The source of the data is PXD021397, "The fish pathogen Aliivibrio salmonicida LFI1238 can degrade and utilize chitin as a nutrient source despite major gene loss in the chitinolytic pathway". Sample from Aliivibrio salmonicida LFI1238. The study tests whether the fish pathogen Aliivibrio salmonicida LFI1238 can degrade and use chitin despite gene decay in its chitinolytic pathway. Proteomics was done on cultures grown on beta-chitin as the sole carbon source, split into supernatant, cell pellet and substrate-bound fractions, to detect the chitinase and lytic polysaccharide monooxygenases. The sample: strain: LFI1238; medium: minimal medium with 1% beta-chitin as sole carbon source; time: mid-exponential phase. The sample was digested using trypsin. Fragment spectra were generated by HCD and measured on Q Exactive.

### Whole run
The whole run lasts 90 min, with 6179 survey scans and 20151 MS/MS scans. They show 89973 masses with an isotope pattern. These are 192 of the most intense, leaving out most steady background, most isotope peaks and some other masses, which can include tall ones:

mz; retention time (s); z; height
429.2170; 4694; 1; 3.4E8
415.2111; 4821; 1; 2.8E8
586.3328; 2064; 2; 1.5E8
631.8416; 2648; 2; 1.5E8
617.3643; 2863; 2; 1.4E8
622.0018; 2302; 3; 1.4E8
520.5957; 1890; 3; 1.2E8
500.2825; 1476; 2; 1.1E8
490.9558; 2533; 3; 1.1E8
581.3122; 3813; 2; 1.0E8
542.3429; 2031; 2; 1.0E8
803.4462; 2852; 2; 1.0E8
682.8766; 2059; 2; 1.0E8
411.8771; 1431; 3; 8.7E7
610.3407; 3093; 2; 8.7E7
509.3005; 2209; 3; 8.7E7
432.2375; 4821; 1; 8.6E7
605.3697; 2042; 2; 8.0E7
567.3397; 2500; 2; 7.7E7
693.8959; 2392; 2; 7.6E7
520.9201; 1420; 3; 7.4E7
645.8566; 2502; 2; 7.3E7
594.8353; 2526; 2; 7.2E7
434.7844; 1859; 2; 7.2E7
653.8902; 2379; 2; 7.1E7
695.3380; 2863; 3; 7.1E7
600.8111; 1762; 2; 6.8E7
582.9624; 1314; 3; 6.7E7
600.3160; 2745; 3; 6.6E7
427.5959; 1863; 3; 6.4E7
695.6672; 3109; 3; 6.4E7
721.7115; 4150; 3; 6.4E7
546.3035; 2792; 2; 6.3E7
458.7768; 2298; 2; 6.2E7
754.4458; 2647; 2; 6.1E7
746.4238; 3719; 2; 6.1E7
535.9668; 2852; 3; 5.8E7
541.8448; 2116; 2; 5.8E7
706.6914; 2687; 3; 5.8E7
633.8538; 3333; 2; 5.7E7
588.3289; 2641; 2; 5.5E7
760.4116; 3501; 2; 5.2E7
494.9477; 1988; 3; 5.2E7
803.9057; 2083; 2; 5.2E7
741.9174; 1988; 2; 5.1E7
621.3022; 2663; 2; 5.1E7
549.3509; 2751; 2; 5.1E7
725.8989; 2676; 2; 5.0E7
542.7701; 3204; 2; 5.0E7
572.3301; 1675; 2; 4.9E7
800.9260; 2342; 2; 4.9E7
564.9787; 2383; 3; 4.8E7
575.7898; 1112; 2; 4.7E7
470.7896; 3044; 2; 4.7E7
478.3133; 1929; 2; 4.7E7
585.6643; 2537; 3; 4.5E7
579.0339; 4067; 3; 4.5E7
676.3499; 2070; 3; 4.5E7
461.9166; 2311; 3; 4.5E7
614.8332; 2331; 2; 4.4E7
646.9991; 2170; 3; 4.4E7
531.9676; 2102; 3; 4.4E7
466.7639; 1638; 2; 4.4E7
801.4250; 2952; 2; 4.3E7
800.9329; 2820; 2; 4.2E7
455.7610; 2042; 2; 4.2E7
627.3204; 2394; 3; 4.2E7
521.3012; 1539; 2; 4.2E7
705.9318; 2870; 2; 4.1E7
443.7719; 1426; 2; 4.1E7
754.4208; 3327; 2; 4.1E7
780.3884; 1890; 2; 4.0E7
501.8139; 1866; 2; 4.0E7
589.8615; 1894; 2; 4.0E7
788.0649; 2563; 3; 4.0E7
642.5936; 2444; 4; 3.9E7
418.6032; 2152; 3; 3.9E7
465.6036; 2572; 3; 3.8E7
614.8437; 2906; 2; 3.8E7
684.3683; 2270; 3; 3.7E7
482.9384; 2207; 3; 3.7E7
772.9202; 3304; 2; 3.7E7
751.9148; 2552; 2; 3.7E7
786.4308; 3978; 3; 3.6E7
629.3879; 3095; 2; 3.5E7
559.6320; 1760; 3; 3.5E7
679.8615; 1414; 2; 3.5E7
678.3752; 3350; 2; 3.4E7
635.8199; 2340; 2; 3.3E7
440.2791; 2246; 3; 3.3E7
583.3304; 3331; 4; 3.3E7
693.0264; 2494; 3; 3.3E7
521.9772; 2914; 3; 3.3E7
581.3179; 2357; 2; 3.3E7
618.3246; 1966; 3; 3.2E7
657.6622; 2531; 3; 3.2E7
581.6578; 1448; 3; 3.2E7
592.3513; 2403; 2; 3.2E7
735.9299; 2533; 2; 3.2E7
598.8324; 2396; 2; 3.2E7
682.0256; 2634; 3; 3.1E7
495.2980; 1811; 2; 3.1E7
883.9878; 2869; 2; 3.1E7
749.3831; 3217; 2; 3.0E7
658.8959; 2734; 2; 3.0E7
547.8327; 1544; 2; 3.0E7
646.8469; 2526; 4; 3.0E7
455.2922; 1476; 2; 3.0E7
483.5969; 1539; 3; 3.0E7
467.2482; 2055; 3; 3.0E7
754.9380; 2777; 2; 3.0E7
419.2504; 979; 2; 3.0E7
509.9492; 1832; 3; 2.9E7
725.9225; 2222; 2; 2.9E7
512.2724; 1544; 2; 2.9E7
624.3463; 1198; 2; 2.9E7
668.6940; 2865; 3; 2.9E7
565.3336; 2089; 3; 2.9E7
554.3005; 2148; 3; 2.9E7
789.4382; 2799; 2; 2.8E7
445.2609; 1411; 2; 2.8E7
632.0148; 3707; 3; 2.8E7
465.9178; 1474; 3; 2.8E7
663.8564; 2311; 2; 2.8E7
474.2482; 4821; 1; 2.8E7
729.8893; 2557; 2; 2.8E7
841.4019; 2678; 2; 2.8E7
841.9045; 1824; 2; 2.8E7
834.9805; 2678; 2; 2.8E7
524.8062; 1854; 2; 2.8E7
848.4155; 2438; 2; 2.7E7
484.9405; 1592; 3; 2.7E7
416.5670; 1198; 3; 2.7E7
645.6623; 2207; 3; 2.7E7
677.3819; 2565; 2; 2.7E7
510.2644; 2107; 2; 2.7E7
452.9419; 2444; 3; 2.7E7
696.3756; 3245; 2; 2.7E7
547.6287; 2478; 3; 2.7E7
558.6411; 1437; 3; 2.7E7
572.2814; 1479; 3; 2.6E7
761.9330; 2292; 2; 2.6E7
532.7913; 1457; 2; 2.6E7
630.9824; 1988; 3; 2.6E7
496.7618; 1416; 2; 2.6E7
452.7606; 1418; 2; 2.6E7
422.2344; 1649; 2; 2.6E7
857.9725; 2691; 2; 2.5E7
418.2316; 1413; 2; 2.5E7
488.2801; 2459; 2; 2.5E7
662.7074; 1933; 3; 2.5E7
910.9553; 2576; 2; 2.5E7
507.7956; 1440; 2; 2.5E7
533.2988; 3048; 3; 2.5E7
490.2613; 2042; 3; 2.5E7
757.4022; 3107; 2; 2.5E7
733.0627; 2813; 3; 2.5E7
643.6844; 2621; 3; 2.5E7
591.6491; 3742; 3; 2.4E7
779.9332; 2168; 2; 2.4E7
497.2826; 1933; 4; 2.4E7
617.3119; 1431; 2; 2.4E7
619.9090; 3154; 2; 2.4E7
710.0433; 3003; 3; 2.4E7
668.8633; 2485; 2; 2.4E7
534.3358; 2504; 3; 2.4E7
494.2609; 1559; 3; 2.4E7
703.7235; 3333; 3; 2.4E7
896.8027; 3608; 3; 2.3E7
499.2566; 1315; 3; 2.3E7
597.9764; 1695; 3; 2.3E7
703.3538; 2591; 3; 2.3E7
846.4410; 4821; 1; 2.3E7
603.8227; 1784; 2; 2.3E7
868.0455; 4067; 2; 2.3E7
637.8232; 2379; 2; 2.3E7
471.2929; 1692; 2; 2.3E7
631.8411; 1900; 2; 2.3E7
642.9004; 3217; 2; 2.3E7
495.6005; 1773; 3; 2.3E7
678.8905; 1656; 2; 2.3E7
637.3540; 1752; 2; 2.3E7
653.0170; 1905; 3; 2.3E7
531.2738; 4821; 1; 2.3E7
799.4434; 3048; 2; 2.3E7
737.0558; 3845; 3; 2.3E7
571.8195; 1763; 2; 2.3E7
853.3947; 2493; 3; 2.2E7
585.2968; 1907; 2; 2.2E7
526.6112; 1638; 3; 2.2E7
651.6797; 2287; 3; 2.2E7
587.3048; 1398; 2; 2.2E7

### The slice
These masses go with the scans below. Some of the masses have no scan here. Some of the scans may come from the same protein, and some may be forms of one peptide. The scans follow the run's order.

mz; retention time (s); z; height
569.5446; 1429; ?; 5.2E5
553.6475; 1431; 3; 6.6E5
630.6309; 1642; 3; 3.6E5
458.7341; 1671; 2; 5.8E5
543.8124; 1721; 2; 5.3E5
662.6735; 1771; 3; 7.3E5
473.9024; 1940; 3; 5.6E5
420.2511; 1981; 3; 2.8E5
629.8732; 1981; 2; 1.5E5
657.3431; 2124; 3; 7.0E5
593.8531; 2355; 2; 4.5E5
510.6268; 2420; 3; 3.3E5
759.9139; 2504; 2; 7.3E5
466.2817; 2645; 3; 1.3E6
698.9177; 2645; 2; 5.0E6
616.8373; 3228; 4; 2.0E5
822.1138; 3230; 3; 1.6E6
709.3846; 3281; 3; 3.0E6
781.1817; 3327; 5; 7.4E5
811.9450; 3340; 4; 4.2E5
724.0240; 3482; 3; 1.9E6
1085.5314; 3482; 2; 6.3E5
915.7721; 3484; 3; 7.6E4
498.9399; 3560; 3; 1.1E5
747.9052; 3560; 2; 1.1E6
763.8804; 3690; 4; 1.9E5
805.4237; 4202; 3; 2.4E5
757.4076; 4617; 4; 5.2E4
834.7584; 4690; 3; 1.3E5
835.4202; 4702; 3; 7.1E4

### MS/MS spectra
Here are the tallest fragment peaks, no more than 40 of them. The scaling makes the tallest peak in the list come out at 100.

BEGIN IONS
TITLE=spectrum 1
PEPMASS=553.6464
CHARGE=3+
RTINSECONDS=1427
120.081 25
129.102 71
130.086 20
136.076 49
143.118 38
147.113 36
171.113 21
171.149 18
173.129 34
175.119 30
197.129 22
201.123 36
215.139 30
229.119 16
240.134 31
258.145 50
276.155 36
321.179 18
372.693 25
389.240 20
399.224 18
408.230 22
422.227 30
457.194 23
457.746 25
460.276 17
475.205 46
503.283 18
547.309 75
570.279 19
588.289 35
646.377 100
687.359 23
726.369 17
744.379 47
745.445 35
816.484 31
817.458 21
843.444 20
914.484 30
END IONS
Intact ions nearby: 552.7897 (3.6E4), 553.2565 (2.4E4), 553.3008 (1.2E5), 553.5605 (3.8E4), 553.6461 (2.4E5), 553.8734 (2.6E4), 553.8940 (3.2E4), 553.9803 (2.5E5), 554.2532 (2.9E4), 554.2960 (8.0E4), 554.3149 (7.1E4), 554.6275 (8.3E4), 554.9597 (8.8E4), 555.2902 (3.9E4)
Leading candidate: EAHHIVGVAVVSAIEK
ID confidence: firm, 99%
Source protein: Argininosuccinate lyase (argHA, B6EM31)
Peak assignments: y1-H2O = 129.102; y1-NH3 = 130.086; internal-VA-CO = 143.118; y1 = 147.113; internal-VA = 171.113; y2-H2O = 258.145; y2 = 276.155; b7 2+ = 372.693; y3 = 389.240; b8 2+ = 422.227; b4-H2O = 457.194; b9 2+ = 457.746; y4 = 460.276; b4 = 475.205; y5 = 547.309; b5-H2O = 570.279; b5 = 588.289; y6 = 646.377; b6 = 687.359; b7-H2O = 726.369; b7 = 744.379; y7 = 745.445; y8 = 816.484; b8 = 843.444; b9 = 914.484

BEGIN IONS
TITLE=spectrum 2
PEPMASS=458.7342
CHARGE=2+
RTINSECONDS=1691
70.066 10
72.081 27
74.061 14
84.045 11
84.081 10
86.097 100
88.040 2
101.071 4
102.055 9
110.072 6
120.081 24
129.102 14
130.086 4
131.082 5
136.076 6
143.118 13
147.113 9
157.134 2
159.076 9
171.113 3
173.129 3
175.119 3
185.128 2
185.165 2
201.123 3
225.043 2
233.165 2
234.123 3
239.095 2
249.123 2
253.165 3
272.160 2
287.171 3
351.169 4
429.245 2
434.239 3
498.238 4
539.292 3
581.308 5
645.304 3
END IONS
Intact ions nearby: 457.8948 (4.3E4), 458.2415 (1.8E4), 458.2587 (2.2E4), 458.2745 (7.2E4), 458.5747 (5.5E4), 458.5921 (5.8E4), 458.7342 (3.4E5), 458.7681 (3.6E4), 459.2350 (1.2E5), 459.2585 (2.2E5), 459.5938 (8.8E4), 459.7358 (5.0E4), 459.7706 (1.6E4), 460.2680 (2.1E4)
Leading candidate: TGIFFGM[Oxidation]K
ID confidence: firm, 99%
Source protein: Tryptophan synthase beta chain (trpB, B6EJA3)
Peak assignments: a1 = 74.061; Imm-K-NH3 = 84.081; Imm-L/I = 86.097; Imm-F = 120.081; y1-H2O = 129.102; y1-NH3 = 130.086; a2 = 131.082; internal-GI-CO = 143.118; y1 = 147.113; b2 = 159.076; internal-GI = 171.113; b3 = 272.160; y3-CH4SO = 287.171; y3 = 351.169; y4-CH4SO = 434.239; y4 = 498.238; y5-CH4SO = 581.308; y5 = 645.304

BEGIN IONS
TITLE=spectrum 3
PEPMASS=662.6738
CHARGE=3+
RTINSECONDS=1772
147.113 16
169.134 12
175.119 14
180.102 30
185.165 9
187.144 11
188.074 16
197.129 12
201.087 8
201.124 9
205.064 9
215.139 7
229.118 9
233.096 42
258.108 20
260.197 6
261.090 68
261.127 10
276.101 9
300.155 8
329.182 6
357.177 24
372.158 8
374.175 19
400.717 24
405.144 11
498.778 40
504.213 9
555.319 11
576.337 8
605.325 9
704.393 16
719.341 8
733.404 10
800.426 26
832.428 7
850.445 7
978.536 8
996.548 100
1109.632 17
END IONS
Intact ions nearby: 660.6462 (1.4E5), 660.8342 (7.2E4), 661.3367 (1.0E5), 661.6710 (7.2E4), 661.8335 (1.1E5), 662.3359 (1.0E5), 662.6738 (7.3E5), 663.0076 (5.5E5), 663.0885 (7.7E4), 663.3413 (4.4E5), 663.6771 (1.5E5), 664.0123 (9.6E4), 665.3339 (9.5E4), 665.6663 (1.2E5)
Leading candidate: MELM[Oxidation]GAEVIPVHSGSATLK
ID confidence: firm, 99%
Source protein: Tryptophan synthase beta chain (trpB, B6EJA3)
Peak assignments: y1 = 147.113; internal-PV-CO = 169.134; internal-TL-CO = 187.144; internal-PV = 197.129; internal-AE = 201.087; internal-EV-CO = 201.124; internal-M[Oxidation]G = 205.064; internal-TL = 215.139; internal-EV = 229.118; a2 = 233.096; internal-GAE = 258.108; y2 = 260.197; b2 = 261.090; internal-LM[Oxidation] = 261.127; internal-M[Oxidation]GA = 276.101; internal-AEV = 300.155; internal-GAEV = 357.177; b3 = 374.175; y8 2+ = 400.717; internal-M[Oxidation]GAE = 405.144; y10 2+ = 498.778; y11 2+ = 555.319; y6 = 576.337; y15 2+ = 733.404; y8 = 800.426; y10-H2O = 978.536; y10 = 996.548; y11 = 1109.632

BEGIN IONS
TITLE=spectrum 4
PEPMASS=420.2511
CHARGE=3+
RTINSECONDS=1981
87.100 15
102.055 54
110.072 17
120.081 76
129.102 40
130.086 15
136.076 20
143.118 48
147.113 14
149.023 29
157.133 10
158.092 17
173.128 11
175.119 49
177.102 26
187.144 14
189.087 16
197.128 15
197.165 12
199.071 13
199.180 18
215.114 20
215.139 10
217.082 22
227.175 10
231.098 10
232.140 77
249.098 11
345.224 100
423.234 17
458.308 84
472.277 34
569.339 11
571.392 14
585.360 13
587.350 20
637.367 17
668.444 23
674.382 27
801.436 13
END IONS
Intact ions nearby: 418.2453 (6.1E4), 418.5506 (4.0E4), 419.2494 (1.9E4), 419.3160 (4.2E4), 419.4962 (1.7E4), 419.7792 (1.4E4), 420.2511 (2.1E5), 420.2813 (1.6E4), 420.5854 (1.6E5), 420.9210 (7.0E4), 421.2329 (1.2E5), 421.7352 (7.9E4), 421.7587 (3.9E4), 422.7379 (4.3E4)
Leading candidate: KTELLSELIGR
ID confidence: firm, 99%
Source protein: Helicase (DEAD/DEAH box helicase) (VSAL_I1312, B6EKB3)
Peak assignments: Imm-E = 102.055; y1-NH3 = 158.092; y1 = 175.119; internal-SE-CO = 189.087; internal-SE-H2O = 199.071; internal-LL-CO = 199.180; y2-NH3 = 215.114; internal-SE = 217.082; internal-LL = 227.175; internal-TE = 231.098; y2 = 232.140; y3 = 345.224; y4 = 458.308; b4 = 472.277; y5-H2O = 569.339; b5 = 585.360; y5 = 587.350; y6 = 674.382; b7 = 801.436

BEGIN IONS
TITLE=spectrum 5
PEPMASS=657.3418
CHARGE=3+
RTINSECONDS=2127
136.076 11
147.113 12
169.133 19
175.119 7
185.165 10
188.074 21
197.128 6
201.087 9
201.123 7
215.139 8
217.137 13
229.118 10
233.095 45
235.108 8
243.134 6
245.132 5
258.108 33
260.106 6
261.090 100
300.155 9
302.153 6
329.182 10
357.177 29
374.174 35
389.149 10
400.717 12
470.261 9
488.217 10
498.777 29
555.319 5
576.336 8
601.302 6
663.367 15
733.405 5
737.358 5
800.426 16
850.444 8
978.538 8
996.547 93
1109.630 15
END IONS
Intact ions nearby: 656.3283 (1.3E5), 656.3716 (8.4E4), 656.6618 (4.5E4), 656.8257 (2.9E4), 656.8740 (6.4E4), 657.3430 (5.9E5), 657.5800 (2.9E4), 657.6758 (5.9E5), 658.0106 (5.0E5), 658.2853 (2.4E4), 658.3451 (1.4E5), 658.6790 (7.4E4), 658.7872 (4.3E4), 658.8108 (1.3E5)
Against scan 3, the neutral mass is about 16.00 Da lighter. The peaks in common include that scan's y6, y8, y8 2+, y10, y10 2+, y11, y11 2+ and y15 2+.
Leading candidate: MELMGAEVIPVHSGSATLK
ID confidence: firm, 99%
Source protein: Tryptophan synthase beta chain (trpB, B6EJA3)
Peak assignments: y1 = 147.113; internal-PV-CO = 169.133; internal-PV = 197.128; internal-AE = 201.087; internal-EV-CO = 201.123; internal-TL = 215.139; internal-LM-CO = 217.137; internal-EV = 229.118; a2 = 233.095; internal-EL = 243.134; internal-LM = 245.132; internal-GAE = 258.108; internal-MGA = 260.106; b2 = 261.090; internal-AEV = 300.155; internal-LMG = 302.153; internal-GAEV = 357.177; b3 = 374.174; internal-MGAE = 389.149; y8 2+ = 400.717; y10 2+ = 498.777; y11 2+ = 555.319; y6 = 576.336; y7 = 663.367; y15 2+ = 733.405; y8 = 800.426; y10-H2O = 978.538; y10 = 996.547; y11 = 1109.630

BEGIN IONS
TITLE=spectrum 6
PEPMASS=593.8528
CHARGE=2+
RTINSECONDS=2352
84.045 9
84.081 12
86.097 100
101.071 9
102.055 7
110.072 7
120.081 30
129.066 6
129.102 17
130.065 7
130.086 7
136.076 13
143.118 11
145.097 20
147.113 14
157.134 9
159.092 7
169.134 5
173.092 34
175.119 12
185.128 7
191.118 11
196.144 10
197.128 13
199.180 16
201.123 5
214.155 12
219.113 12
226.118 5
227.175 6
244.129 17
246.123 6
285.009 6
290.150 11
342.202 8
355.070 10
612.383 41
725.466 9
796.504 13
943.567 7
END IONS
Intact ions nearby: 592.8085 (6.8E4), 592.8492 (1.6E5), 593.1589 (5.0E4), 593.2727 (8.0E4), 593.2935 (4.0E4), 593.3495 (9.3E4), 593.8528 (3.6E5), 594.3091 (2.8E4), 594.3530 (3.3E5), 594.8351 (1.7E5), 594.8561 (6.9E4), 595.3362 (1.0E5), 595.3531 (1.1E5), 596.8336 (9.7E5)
Leading candidate: TAAFALPVIQR
ID confidence: firm, 99%
Source protein: Helicase (DEAD/DEAH box helicase) (VSAL_I1312, B6EKB3)
Peak assignments: Imm-Q-NH3 = 84.045; Imm-L/I = 86.097; Imm-Q = 101.071; Imm-F = 120.081; a2 = 145.097; internal-AL-CO = 157.134; internal-PV-CO = 169.134; b2 = 173.092; y1 = 175.119; internal-AL = 185.128; internal-AF-CO = 191.118; internal-PV = 197.128; internal-AF = 219.113; b3-H2O = 226.118; b3 = 244.129; internal-AAF = 290.150; y5 = 612.383; y6 = 725.466; y7 = 796.504; y8 = 943.567

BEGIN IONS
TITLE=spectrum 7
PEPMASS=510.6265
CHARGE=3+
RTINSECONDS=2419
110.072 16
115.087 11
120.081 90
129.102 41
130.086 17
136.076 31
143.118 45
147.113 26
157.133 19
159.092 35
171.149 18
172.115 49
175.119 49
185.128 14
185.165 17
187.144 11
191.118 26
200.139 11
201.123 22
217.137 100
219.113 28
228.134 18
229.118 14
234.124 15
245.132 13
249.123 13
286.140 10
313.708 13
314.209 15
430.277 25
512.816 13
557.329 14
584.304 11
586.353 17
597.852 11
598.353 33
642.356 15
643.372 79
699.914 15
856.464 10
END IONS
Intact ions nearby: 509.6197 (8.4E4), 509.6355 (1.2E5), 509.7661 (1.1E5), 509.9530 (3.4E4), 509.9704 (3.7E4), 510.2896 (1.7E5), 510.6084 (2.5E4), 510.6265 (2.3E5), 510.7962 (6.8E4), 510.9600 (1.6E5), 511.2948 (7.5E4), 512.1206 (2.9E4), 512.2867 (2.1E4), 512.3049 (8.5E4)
Leading candidate: MINFLLRPDIAAR
ID confidence: firm, 99%
Source protein: Putrescine-binding periplasmic protein (potD, B6ELV0)
Peak assignments: Imm-F = 120.081; internal-IA-CO = 157.133; y1 = 175.119; internal-IA = 185.128; internal-IN-CO = 200.139; internal-DI-CO = 201.123; a2 = 217.137; internal-IN = 228.134; internal-DI = 229.118; b2 = 245.132; y4 = 430.277; y9 2+ = 512.816; y10 2+ = 586.353; y6 = 642.356; y11 2+ = 643.372; y12 2+ = 699.914

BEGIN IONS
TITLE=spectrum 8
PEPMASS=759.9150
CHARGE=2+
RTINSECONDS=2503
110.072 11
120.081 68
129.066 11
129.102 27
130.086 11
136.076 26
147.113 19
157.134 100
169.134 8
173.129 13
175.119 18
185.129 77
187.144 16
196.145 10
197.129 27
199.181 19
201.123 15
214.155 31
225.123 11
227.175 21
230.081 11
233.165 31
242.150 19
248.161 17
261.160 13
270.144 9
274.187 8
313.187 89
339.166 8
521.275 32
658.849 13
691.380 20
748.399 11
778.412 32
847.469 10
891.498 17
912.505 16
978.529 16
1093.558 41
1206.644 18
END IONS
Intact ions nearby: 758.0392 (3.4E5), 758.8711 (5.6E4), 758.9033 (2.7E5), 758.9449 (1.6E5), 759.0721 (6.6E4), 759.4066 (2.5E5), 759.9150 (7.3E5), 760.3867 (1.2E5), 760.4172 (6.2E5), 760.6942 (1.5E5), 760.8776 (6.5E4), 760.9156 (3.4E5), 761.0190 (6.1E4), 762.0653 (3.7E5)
Leading candidate: LAEQDIVGSIAWSK selected as M+2
ID confidence: fair, 75%
Source protein: Argininosuccinate lyase (argHA, B6EM31), if the peptide is right
Peak assignments: y1-H2O = 129.102; y1-NH3 = 130.086; y1 = 147.113; a2 = 157.134; b2 = 185.129; y6 = 691.380; y7 = 748.399; y8 = 847.469

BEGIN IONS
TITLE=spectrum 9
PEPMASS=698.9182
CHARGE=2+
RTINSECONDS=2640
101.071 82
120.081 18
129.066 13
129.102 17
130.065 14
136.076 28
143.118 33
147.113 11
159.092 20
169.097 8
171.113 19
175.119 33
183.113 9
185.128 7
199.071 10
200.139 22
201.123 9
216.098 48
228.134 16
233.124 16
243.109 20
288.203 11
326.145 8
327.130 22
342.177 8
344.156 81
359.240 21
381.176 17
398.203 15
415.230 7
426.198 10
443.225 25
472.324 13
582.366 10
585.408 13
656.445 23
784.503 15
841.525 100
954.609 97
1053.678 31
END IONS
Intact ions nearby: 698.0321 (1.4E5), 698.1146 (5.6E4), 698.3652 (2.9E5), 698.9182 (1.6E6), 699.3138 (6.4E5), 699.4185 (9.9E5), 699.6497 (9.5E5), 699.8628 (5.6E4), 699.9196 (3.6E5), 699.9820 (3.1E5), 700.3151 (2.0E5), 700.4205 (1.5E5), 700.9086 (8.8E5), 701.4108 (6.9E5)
Leading candidate: TNQVLGQALLALR
ID confidence: firm, 99%
Source protein: Tryptophan synthase beta chain (trpB, B6EJA3)
Peak assignments: Imm-Q = 101.071; internal-LG-CO = 143.118; internal-LG = 171.113; y1 = 175.119; internal-AL = 185.128; b2-NH3 = 199.071; internal-QV-CO = 200.139; b2 = 216.098; internal-QV = 228.134; internal-NQ = 243.109; y2 = 288.203; b3-H2O = 326.145; b3-NH3 = 327.130; internal-NQV = 342.177; b3 = 344.156; y3 = 359.240; a4 = 415.230; b4-NH3 = 426.198; b4 = 443.225; y4 = 472.324; y5 = 585.408; y6 = 656.445; y7 = 784.503; y8 = 841.525; y9 = 954.609; y10 = 1053.678

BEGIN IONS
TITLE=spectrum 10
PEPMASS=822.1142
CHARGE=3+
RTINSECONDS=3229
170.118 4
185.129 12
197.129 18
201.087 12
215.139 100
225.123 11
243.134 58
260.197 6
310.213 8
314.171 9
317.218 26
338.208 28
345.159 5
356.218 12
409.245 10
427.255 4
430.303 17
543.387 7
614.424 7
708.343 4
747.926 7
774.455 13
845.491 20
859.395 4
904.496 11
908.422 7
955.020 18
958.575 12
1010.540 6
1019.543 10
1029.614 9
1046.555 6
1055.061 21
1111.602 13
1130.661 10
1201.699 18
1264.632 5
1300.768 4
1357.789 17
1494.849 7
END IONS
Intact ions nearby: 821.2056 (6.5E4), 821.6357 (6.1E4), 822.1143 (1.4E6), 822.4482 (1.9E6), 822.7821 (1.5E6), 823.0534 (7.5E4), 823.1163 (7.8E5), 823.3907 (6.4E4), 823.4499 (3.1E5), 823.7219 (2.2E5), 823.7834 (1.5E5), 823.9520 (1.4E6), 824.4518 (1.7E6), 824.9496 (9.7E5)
Leading candidate: EIIAETGAGQHGVATALAC[Carbamidomethyl]ALLGLK
ID confidence: firm, 99%
Source protein: Tryptophan synthase beta chain (trpB, B6EJA3)
Peak assignments: internal-IA = 185.129; internal-AE = 201.087; a2 = 215.139; b2-H2O = 225.123; b2 = 243.134; y2 = 260.197; internal-IAE = 314.171; y3 = 317.218; b3-H2O = 338.208; internal-LAC[Carbamidomethyl] = 345.159; b3 = 356.218; b4-H2O = 409.245; b4 = 427.255; y4 = 430.303; y5 = 543.387; y6 = 614.424; y15 2+ = 747.926; y7 = 774.455; y8 = 845.491; y19 2+ = 904.496; y20 2+ = 955.020; y9 = 958.575; y21-H2O 2+ = 1010.540; y21 2+ = 1019.543; y10 = 1029.614; y22-NH3 2+ = 1046.555; y22 2+ = 1055.061; y23 2+ = 1111.602; y11 = 1130.661; y12 = 1201.699; y13 = 1300.768; y14 = 1357.789; y15 = 1494.849

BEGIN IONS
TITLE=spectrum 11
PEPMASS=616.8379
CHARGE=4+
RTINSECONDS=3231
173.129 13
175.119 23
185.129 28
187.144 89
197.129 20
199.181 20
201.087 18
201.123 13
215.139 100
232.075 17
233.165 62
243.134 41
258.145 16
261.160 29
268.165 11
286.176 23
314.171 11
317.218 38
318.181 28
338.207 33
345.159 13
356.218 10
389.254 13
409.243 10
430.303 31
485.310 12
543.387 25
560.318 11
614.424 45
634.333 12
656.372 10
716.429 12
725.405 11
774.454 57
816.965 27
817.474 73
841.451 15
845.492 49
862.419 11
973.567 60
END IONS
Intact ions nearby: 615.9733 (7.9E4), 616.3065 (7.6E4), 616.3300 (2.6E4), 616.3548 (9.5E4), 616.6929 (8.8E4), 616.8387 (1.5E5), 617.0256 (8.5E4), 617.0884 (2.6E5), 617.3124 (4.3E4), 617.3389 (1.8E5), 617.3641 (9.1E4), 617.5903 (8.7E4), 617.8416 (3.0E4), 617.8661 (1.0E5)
Same neutral mass as scan 10, at another charge and at about the same time. Shared peaks include that scan's b2, b3, y3, y4, y5, y6, y7 and y8.
Leading candidate: EIIAETGAGQHGVATALAC[Carbamidomethyl]ALLGLK
ID confidence: good, 90%
Source protein: Tryptophan synthase beta chain (trpB, B6EJA3)
Peak assignments: a2 = 215.139; b2 = 243.134; internal-TAL-H2O = 268.165; internal-TAL = 286.176; internal-IAE = 314.171; y3 = 317.218; b3-H2O = 338.207; internal-LAC[Carbamidomethyl] = 345.159; b3 = 356.218; b4-H2O = 409.243; y4 = 430.303; y5 = 543.387; y6 = 614.424; y7 = 774.454; y8 = 845.492

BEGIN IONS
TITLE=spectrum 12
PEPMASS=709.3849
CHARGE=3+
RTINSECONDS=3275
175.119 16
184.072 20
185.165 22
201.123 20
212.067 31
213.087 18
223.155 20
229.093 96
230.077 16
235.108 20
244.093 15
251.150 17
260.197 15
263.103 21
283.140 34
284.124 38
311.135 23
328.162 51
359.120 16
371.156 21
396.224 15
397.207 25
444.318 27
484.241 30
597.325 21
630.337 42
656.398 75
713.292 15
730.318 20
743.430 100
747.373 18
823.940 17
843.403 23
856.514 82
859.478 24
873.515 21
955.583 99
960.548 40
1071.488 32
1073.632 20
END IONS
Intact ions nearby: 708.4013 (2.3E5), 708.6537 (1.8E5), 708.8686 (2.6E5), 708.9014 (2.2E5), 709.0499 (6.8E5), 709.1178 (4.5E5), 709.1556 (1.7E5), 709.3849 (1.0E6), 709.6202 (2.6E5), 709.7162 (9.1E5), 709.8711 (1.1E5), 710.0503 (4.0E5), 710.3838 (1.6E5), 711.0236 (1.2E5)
Leading candidate: unassigned
Part of the spectrum fits: NNVEC[Carbamidomethyl]IIGNGVVLSPDALLK [z=3] - b2 = 229.093; y2 = 260.197; b3 = 328.162; y4 = 444.318; y6 = 656.398; b6 = 730.318; y7 = 743.430; b7 = 843.403; y8 = 856.514; y9 = 955.583; b10 = 1071.488

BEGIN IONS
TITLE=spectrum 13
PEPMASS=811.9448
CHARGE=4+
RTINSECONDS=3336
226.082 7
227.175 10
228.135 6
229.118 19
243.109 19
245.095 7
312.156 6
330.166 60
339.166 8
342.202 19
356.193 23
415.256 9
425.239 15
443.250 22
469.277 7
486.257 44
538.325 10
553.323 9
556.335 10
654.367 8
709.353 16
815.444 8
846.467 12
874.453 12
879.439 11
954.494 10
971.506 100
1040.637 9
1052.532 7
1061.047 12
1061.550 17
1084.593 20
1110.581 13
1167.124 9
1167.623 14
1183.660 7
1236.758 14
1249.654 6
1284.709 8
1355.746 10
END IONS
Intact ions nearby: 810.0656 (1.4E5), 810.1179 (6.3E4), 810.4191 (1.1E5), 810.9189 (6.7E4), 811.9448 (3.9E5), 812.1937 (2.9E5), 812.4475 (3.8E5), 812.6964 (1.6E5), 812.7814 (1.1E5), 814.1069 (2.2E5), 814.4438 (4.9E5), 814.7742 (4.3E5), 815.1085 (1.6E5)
Leading candidate: TLDLLLNQLVNVASEHQATVLPGYTHLQR selected as M+1
ID confidence: good, 95%
Source protein: Argininosuccinate lyase (argHA, B6EM31)
Peak assignments: internal-LL = 227.175; internal-LN = 228.135; internal-LD = 229.118; internal-NQ = 243.109; b3-H2O = 312.156; b3 = 330.166; internal-LDL = 342.202; internal-LNQ = 356.193; a4 = 415.256; b4-H2O = 425.239; b4 = 443.250; internal-LLNQ = 469.277; y8 2+ = 486.257; b5-H2O = 538.325; y4 = 553.323; b5 = 556.335; y5 = 654.367; y7 = 874.453; y17 2+ = 954.494; y8 = 971.506; y19-NH3 2+ = 1052.532; y19 2+ = 1061.047; y19 2+ iso1 = 1061.550; y9 = 1084.593; y20 2+ = 1110.581; y21 2+ = 1167.124; y21 2+ iso1 = 1167.623; y10 = 1183.660; y11 = 1284.709; y12 = 1355.746

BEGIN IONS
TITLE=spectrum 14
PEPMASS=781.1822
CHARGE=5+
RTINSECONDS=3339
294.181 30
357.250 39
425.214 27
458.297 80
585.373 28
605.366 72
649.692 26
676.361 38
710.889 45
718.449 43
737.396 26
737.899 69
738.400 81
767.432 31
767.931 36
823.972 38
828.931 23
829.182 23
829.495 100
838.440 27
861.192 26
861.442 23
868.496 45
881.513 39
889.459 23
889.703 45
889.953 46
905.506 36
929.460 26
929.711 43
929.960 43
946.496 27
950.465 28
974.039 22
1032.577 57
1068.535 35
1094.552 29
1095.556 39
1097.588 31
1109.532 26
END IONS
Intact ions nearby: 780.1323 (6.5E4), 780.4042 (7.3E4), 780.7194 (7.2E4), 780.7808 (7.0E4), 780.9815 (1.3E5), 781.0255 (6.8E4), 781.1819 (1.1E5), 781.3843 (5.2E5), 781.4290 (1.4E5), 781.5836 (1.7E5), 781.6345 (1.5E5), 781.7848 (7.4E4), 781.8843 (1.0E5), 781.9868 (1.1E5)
Leading candidate: DAC[Carbamidomethyl]NEALRDWSATYETAHYLLGTAAGPHPFPTIVR selected as M+1
ID confidence: tentative, 55%
Source protein: Tryptophan synthase beta chain (trpB, B6EJA3), if the peptide is right
Peak assignments: y5 = 585.373; y18 3+ = 649.692; y14 2+ = 710.889; y15 2+ = 767.432; y15 2+ iso1 = 767.931; y16 2+ = 823.972; y7 = 829.495; y17 2+ = 905.506; y18 2+ = 974.039

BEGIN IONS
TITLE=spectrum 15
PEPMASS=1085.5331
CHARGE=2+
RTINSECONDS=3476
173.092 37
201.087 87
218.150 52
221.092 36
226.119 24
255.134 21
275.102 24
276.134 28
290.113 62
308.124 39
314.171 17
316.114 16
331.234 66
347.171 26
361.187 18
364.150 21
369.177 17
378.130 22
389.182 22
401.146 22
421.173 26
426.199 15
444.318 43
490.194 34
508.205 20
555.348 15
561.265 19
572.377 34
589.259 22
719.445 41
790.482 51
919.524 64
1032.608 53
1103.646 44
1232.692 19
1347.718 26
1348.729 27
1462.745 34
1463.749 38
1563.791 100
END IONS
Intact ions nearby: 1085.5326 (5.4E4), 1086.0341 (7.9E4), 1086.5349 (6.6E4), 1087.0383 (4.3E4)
Leading candidate: AEYGSVTDDEALEAFQILAK
ID confidence: firm, 99%
Source protein: Tryptophan synthase beta chain (trpB, B6EJA3)
Peak assignments: a2 = 173.092; b2 = 201.087; y2 = 218.150; internal-YG = 221.092; internal-FQ = 276.134; internal-YGS-H2O = 290.113; internal-YGS = 308.124; internal-EAL = 314.171; internal-DEA = 316.114; y3 = 331.234; internal-AFQ = 347.171; b3 = 364.150; b4 = 421.173; y4 = 444.318; b5-H2O = 490.194; b5 = 508.205; y5-NH3 = 555.348; y5 = 572.377; b6-H2O = 589.259; y6 = 719.445; y7 = 790.482; y8 = 919.524; y9 = 1032.608; y10 = 1103.646; y11 = 1232.692; y12 = 1347.718; y12 iso1 = 1348.729; y13 = 1462.745; y13 iso1 = 1463.749; y14 = 1563.791

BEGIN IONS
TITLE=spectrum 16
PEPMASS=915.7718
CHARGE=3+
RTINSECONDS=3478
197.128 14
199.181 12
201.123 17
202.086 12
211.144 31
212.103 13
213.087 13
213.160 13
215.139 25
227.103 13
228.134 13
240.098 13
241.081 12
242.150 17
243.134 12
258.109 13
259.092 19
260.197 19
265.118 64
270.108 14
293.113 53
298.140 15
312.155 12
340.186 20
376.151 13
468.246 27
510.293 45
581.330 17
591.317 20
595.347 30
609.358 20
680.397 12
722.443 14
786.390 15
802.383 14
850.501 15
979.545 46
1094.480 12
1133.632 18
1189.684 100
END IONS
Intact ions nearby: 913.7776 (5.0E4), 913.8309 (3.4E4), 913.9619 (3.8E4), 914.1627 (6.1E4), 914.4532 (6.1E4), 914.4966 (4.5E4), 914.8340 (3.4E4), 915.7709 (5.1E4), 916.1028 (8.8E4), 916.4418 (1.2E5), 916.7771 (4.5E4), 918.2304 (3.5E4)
Leading candidate: YETFKDFYGM[Oxidation]EEPIEQIVSYLK
ID confidence: good, 90%
Source protein: PrkA serine protein kinase (prkA, B6EIM3)
Peak assignments: internal-PI = 211.144; internal-IV = 213.160; internal-IE-CO = 215.139; internal-EP = 227.103; internal-EQ-H2O = 240.098; internal-EE-H2O = 241.081; internal-QI = 242.150; internal-IE = 243.134; internal-EQ = 258.109; internal-EE = 259.092; y2 = 260.197; a2 = 265.118; b2 = 293.113; internal-EPI = 340.186; b3-H2O = 376.151; internal-PIEQ = 468.246; y4 = 510.293; internal-PIEQI = 581.330; y10 2+ = 595.347; y5 = 609.358; internal-PIEQIV = 680.397; y6 = 722.443; y7 = 850.501; y8 = 979.545; b8 = 1094.480; y10 = 1189.684

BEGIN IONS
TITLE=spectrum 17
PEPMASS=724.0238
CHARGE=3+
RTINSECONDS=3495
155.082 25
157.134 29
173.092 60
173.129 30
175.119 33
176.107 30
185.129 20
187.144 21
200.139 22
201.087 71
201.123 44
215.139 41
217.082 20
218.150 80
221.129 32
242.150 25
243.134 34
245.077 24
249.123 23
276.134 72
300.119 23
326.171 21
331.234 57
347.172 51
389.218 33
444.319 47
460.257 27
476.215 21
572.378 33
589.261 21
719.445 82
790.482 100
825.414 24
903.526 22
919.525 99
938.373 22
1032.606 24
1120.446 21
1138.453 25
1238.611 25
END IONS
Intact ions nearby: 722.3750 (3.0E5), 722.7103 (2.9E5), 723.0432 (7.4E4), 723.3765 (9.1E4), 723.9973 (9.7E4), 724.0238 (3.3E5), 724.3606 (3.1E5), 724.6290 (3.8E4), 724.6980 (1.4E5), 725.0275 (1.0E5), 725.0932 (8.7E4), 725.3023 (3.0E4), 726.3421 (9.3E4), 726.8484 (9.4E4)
The same neutral mass as scan 15, at another charge and at about the same time. Recurring here: that scan's y2, y3, y4, y5, y6, y7, y8 and y9.
Leading candidate: AEYGSVTDDEALEAFQILAK
ID confidence: firm, 99%
Source protein: Tryptophan synthase beta chain (trpB, B6EJA3)
Peak assignments: internal-AL-CO = 157.134; a2 = 173.092; internal-AL = 185.129; y2-H2O = 200.139; b2 = 201.087; y2-NH3 = 201.123; internal-LE-CO = 215.139; internal-TD = 217.082; y2 = 218.150; internal-QI = 242.150; internal-LE = 243.134; internal-DE = 245.077; internal-FQ = 276.134; y3 = 331.234; internal-AFQ = 347.172; internal-FQI = 389.218; y4 = 444.319; internal-AFQI = 460.257; internal-EAFQ = 476.215; y5 = 572.378; b6-H2O = 589.261; y6 = 719.445; y7 = 790.482; y8 = 919.525; b9 = 938.373; y9 = 1032.606; b11-H2O = 1120.446; b11 = 1138.453

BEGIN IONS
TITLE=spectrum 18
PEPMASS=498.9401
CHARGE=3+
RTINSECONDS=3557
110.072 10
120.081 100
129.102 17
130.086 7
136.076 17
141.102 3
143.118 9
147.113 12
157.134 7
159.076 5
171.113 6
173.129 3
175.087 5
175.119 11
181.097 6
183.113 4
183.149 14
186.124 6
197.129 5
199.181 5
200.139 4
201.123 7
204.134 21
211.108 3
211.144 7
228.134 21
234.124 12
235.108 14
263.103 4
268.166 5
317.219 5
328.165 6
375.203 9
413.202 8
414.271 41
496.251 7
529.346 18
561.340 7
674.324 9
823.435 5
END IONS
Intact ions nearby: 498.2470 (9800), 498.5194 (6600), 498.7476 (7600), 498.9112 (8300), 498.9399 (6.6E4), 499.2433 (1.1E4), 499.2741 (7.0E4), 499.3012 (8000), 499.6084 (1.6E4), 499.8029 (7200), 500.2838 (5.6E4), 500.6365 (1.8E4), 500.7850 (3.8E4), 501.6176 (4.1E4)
Leading candidate: INFPTVDFFPLGK
ID confidence: firm, 99%
Source protein: Membrane protein (VSAL_I1567, B6ELT4)
Peak assignments: Imm-F = 120.081; y1-H2O = 129.102; y1-NH3 = 130.086; internal-LG-CO = 143.118; y1 = 147.113; internal-LG = 171.113; internal-TV-CO = 173.129; internal-TV-H2O = 183.113; internal-PL-CO = 183.149; y2-H2O = 186.124; a2 = 200.139; internal-TV = 201.123; y2 = 204.134; b2-NH3 = 211.108; internal-PL = 211.144; b2 = 228.134; internal-DF-CO = 235.108; internal-DF = 263.103; internal-PLG = 268.166; y3 = 317.219; b3 = 375.203; internal-PTVD = 413.202; y4 = 414.271; y5 = 561.340; y7 = 823.435

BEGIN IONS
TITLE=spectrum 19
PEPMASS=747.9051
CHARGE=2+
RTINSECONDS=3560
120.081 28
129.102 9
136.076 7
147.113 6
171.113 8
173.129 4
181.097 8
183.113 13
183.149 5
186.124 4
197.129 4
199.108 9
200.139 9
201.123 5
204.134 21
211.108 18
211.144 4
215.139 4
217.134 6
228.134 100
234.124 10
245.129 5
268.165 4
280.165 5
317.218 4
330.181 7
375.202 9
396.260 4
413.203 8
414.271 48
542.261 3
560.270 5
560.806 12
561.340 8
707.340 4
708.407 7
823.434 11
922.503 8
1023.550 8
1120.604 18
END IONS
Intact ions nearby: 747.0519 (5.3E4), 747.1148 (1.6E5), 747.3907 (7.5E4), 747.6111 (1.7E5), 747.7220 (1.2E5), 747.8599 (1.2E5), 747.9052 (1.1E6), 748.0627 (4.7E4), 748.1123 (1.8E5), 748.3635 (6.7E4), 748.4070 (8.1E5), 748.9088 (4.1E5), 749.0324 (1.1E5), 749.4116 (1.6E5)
The same neutral mass as scan 18, in a different charge state and at about the same time. Recurring here: that scan's b2, b3, y1, y2, y3, y4, y5 and y7.
Leading candidate: INFPTVDFFPLGK
ID confidence: firm, 99%
Source protein: Membrane protein (VSAL_I1567, B6ELT4)
Peak assignments: Imm-F = 120.081; y1-H2O = 129.102; y1 = 147.113; internal-LG = 171.113; internal-TV-CO = 173.129; internal-PT-H2O = 181.097; internal-TV-H2O = 183.113; internal-PL-CO = 183.149; y2-H2O = 186.124; internal-PT = 199.108; a2 = 200.139; internal-TV = 201.123; y2 = 204.134; b2-NH3 = 211.108; internal-PL = 211.144; internal-FP-CO = 217.134; b2 = 228.134; internal-FP = 245.129; internal-PLG = 268.165; y3 = 317.218; b3 = 375.202; y4-H2O = 396.260; internal-PTVD = 413.203; y4 = 414.271; internal-PTVDF = 560.270; y10 2+ = 560.806; y5 = 561.340; internal-PTVDFF = 707.340; y6 = 708.407; y7 = 823.434; y8 = 922.503; y9 = 1023.550; y10 = 1120.604

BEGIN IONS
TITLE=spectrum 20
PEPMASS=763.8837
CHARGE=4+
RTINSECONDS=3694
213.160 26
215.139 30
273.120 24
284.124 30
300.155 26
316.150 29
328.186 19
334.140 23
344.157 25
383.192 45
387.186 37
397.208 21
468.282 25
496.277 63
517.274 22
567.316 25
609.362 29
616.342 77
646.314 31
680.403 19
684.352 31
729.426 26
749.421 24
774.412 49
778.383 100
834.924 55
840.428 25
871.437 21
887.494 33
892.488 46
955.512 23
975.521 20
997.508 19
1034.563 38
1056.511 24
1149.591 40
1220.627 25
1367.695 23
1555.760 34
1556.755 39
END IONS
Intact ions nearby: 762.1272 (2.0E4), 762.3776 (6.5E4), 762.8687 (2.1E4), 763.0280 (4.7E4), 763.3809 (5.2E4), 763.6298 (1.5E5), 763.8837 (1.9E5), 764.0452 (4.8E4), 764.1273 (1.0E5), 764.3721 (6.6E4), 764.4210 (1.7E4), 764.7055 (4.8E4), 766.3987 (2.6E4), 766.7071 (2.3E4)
Leading candidate: LPDAVIAC[Carbamidomethyl]VGGGSNAIGMFADFIKEENVR selected as M+2
ID confidence: firm, 98%
Source protein: Tryptophan synthase beta chain (trpB, B6EJA3)
Peak assignments: internal-VI = 213.160; internal-SNA = 273.120; internal-PDA = 284.124; internal-FAD = 334.140; internal-PDAV = 383.192; internal-KEE = 387.186; b4 = 397.208; a5 = 468.282; b5 = 496.277; y4 = 517.274; internal-PDAVIA = 567.316; b6 = 609.362; y5 = 646.314; b7 = 680.403; y11 2+ = 684.352; y6 = 774.412; y13 2+ = 778.383; y14 2+ = 834.924; b8 = 840.428; y7 = 887.494; y8 = 1034.563; y20 2+ = 1056.511; y9 = 1149.591; y10 = 1220.627; y11 = 1367.695; y13 = 1555.760; y13 iso1 = 1556.755

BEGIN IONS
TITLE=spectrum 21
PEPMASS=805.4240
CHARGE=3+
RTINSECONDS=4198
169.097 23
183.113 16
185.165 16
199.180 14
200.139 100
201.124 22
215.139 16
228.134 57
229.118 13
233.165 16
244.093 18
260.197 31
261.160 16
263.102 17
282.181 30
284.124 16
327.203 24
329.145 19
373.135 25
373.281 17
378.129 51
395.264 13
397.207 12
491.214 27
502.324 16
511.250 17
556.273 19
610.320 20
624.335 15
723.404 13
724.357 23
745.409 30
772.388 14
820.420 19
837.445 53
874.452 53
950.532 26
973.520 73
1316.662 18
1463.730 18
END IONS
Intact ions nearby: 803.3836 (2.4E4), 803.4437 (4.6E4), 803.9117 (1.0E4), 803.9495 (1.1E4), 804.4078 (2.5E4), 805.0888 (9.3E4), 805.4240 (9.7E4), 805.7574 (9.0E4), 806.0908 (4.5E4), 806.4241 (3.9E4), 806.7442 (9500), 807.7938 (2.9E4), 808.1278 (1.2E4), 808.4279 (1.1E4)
Leading candidate: none found

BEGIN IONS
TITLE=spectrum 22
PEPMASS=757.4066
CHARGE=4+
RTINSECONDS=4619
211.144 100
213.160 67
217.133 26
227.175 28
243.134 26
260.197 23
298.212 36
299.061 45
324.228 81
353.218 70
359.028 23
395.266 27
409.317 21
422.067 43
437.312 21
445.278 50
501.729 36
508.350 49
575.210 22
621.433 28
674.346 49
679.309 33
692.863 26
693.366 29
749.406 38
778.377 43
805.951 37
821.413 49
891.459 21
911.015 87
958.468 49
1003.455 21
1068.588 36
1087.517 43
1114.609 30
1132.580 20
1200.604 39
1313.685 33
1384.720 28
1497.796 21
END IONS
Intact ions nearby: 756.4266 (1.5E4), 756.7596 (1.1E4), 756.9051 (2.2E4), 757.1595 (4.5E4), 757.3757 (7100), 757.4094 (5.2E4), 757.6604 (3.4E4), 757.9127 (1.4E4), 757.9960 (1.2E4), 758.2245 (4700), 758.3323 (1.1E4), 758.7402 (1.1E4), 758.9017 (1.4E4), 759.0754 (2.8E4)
Leading candidate: unknown

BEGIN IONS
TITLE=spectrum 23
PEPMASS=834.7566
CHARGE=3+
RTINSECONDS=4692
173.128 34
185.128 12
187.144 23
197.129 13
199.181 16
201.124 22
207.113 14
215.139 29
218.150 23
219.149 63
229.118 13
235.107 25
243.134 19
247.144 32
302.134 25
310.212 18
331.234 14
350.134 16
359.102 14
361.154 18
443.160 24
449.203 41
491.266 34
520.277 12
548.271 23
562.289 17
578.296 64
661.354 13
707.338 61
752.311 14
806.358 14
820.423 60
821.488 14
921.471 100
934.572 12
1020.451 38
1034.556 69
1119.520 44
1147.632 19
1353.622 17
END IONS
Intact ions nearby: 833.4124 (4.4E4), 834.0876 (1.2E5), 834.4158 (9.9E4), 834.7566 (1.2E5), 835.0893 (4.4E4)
Leading candidate: VFSDVIEDDVYAILTIESC[Carbamidomethyl]LAK selected as M+2
ID confidence: firm, 99%
Source protein: Argininosuccinate lyase (argHA, B6EM31)
Peak assignments: internal-AI = 185.128; internal-LT-CO = 187.144; internal-LT-H2O = 197.129; y2-NH3 = 201.124; internal-FS-CO = 207.113; internal-LT = 215.139; y2 = 218.150; a2 = 219.149; internal-FS = 235.107; internal-IE = 243.134; b2 = 247.144; internal-SDV = 302.134; y3 = 331.234; internal-FSD = 350.134; internal-SC[Carbamidomethyl]L = 361.154; b4 = 449.203; y4 = 491.266; a5 = 520.277; b5 = 548.271; y5 = 578.296; b6 = 661.354; y6 = 707.338; y7 = 820.423; y8 = 921.471; b9 = 1020.451; y9 = 1034.556; b10 = 1119.520; y10 = 1147.632; b12 = 1353.622

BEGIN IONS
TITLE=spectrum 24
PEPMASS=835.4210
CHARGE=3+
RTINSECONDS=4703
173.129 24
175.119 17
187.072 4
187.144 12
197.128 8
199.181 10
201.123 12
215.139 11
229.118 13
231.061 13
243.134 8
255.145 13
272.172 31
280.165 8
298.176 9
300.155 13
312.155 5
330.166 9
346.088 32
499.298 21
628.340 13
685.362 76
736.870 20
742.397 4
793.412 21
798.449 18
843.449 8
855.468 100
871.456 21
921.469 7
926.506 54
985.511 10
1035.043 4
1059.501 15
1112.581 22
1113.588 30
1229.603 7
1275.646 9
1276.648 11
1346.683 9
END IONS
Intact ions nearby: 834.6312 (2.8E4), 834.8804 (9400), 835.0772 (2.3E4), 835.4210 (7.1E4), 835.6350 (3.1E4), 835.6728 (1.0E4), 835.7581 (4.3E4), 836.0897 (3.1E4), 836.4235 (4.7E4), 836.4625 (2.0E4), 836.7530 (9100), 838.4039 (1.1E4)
Leading candidate: LTDLDALEGMVAYWAGLGENLPR
ID confidence: firm, 99%
Source protein: Argininosuccinate lyase (argHA, B6EM31)
Peak assignments: y1 = 175.119; internal-DA = 187.072; a2 = 187.144; b2-H2O = 197.128; internal-DL-CO = 201.123; b2 = 215.139; internal-DL = 229.118; internal-LE = 243.134; y2-NH3 = 255.145; y2 = 272.172; internal-LDA = 300.155; b3-H2O = 312.155; b3 = 330.166; y4 = 499.298; y5 = 628.340; y6 = 685.362; b7 = 742.397; y7 = 798.449; y8 = 855.468; y9 = 926.506; b10 = 1059.501; y10 = 1112.581; y10 iso1 = 1113.588; b12 = 1229.603; y11 = 1275.646; y11 iso1 = 1276.648; y12 = 1346.683

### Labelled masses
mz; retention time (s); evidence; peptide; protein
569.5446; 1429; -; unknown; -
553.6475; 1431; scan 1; EAHHIVGVAVVSAIEK; argHA
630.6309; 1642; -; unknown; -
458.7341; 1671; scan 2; TGIFFGM[Oxidation]K; trpB
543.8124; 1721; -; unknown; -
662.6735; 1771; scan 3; MELM[Oxidation]GAEVIPVHSGSATLK; trpB
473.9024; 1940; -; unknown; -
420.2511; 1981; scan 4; KTELLSELIGR; Helicase (DEAD/DEAH box helicase) (B6EKB3)
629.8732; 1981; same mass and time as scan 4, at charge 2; KTELLSELIGR; Helicase (DEAD/DEAH box helicase) (B6EKB3)
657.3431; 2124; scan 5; MELMGAEVIPVHSGSATLK; trpB
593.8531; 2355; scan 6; TAAFALPVIQR; Helicase (DEAD/DEAH box helicase) (B6EKB3)
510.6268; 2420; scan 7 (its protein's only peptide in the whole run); MINFLLRPDIAAR; potD (rests on one peptide)
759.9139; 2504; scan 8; LAEQDIVGSIAWSK selected as M+2 (uncertain); argHA, if the peptide is right
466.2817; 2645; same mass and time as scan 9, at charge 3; TNQVLGQALLALR; trpB
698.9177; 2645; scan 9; TNQVLGQALLALR; trpB
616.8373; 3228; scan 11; EIIAETGAGQHGVATALAC[Carbamidomethyl]ALLGLK; trpB
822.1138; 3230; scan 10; EIIAETGAGQHGVATALAC[Carbamidomethyl]ALLGLK; trpB
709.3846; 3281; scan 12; unknown; -
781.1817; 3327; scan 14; DAC[Carbamidomethyl]NEALRDWSATYETAHYLLGTAAGPHPFPTIVR selected as M+1 (uncertain); trpB, if the peptide is right
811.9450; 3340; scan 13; TLDLLLNQLVNVASEHQATVLPGYTHLQR selected as M+1; argHA
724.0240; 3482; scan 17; AEYGSVTDDEALEAFQILAK; trpB
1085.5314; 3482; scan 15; AEYGSVTDDEALEAFQILAK; trpB
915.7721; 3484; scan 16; YETFKDFYGM[Oxidation]EEPIEQIVSYLK; prkA
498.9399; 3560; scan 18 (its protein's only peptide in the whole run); INFPTVDFFPLGK; Membrane protein (B6ELT4) (rests on one peptide)
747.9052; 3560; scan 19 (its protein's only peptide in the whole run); INFPTVDFFPLGK; Membrane protein (B6ELT4) (rests on one peptide)
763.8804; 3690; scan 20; LPDAVIAC[Carbamidomethyl]VGGGSNAIGMFADFIKEENVR selected as M+2; trpB
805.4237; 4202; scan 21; unknown; -
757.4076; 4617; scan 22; unknown; -
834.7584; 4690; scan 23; VFSDVIEDDVYAILTIESC[Carbamidomethyl]LAK selected as M+2; argHA
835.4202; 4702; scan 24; LTDLDALEGMVAYWAGLGENLPR; argHA

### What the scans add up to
- Scans 1, 13, 23 and 24: 4 peptides of Argininosuccinate lyase (argHA, B6EM31). These scans cover residues 131-159, 383-398, 412-433 and 471-493 of its 624 residues. Scan 8 may belong here too.
- Scans 2, 3, 5, 9, 10, 11, 15, 17 and 20: 6 peptides of Tryptophan synthase beta chain (trpB, B6EJA3). These scans cover residues 87-99, 104-128, 148-166, 222-250, 275-282 and 321-340 of its 396 residues. Scan 14 may belong here too.
- Scans 4 and 6: 2 peptides of Helicase (DEAD/DEAH box helicase) (VSAL_I1312, B6EKB3). These scans cover residues 52-62 and 231-241 of its 434 residues.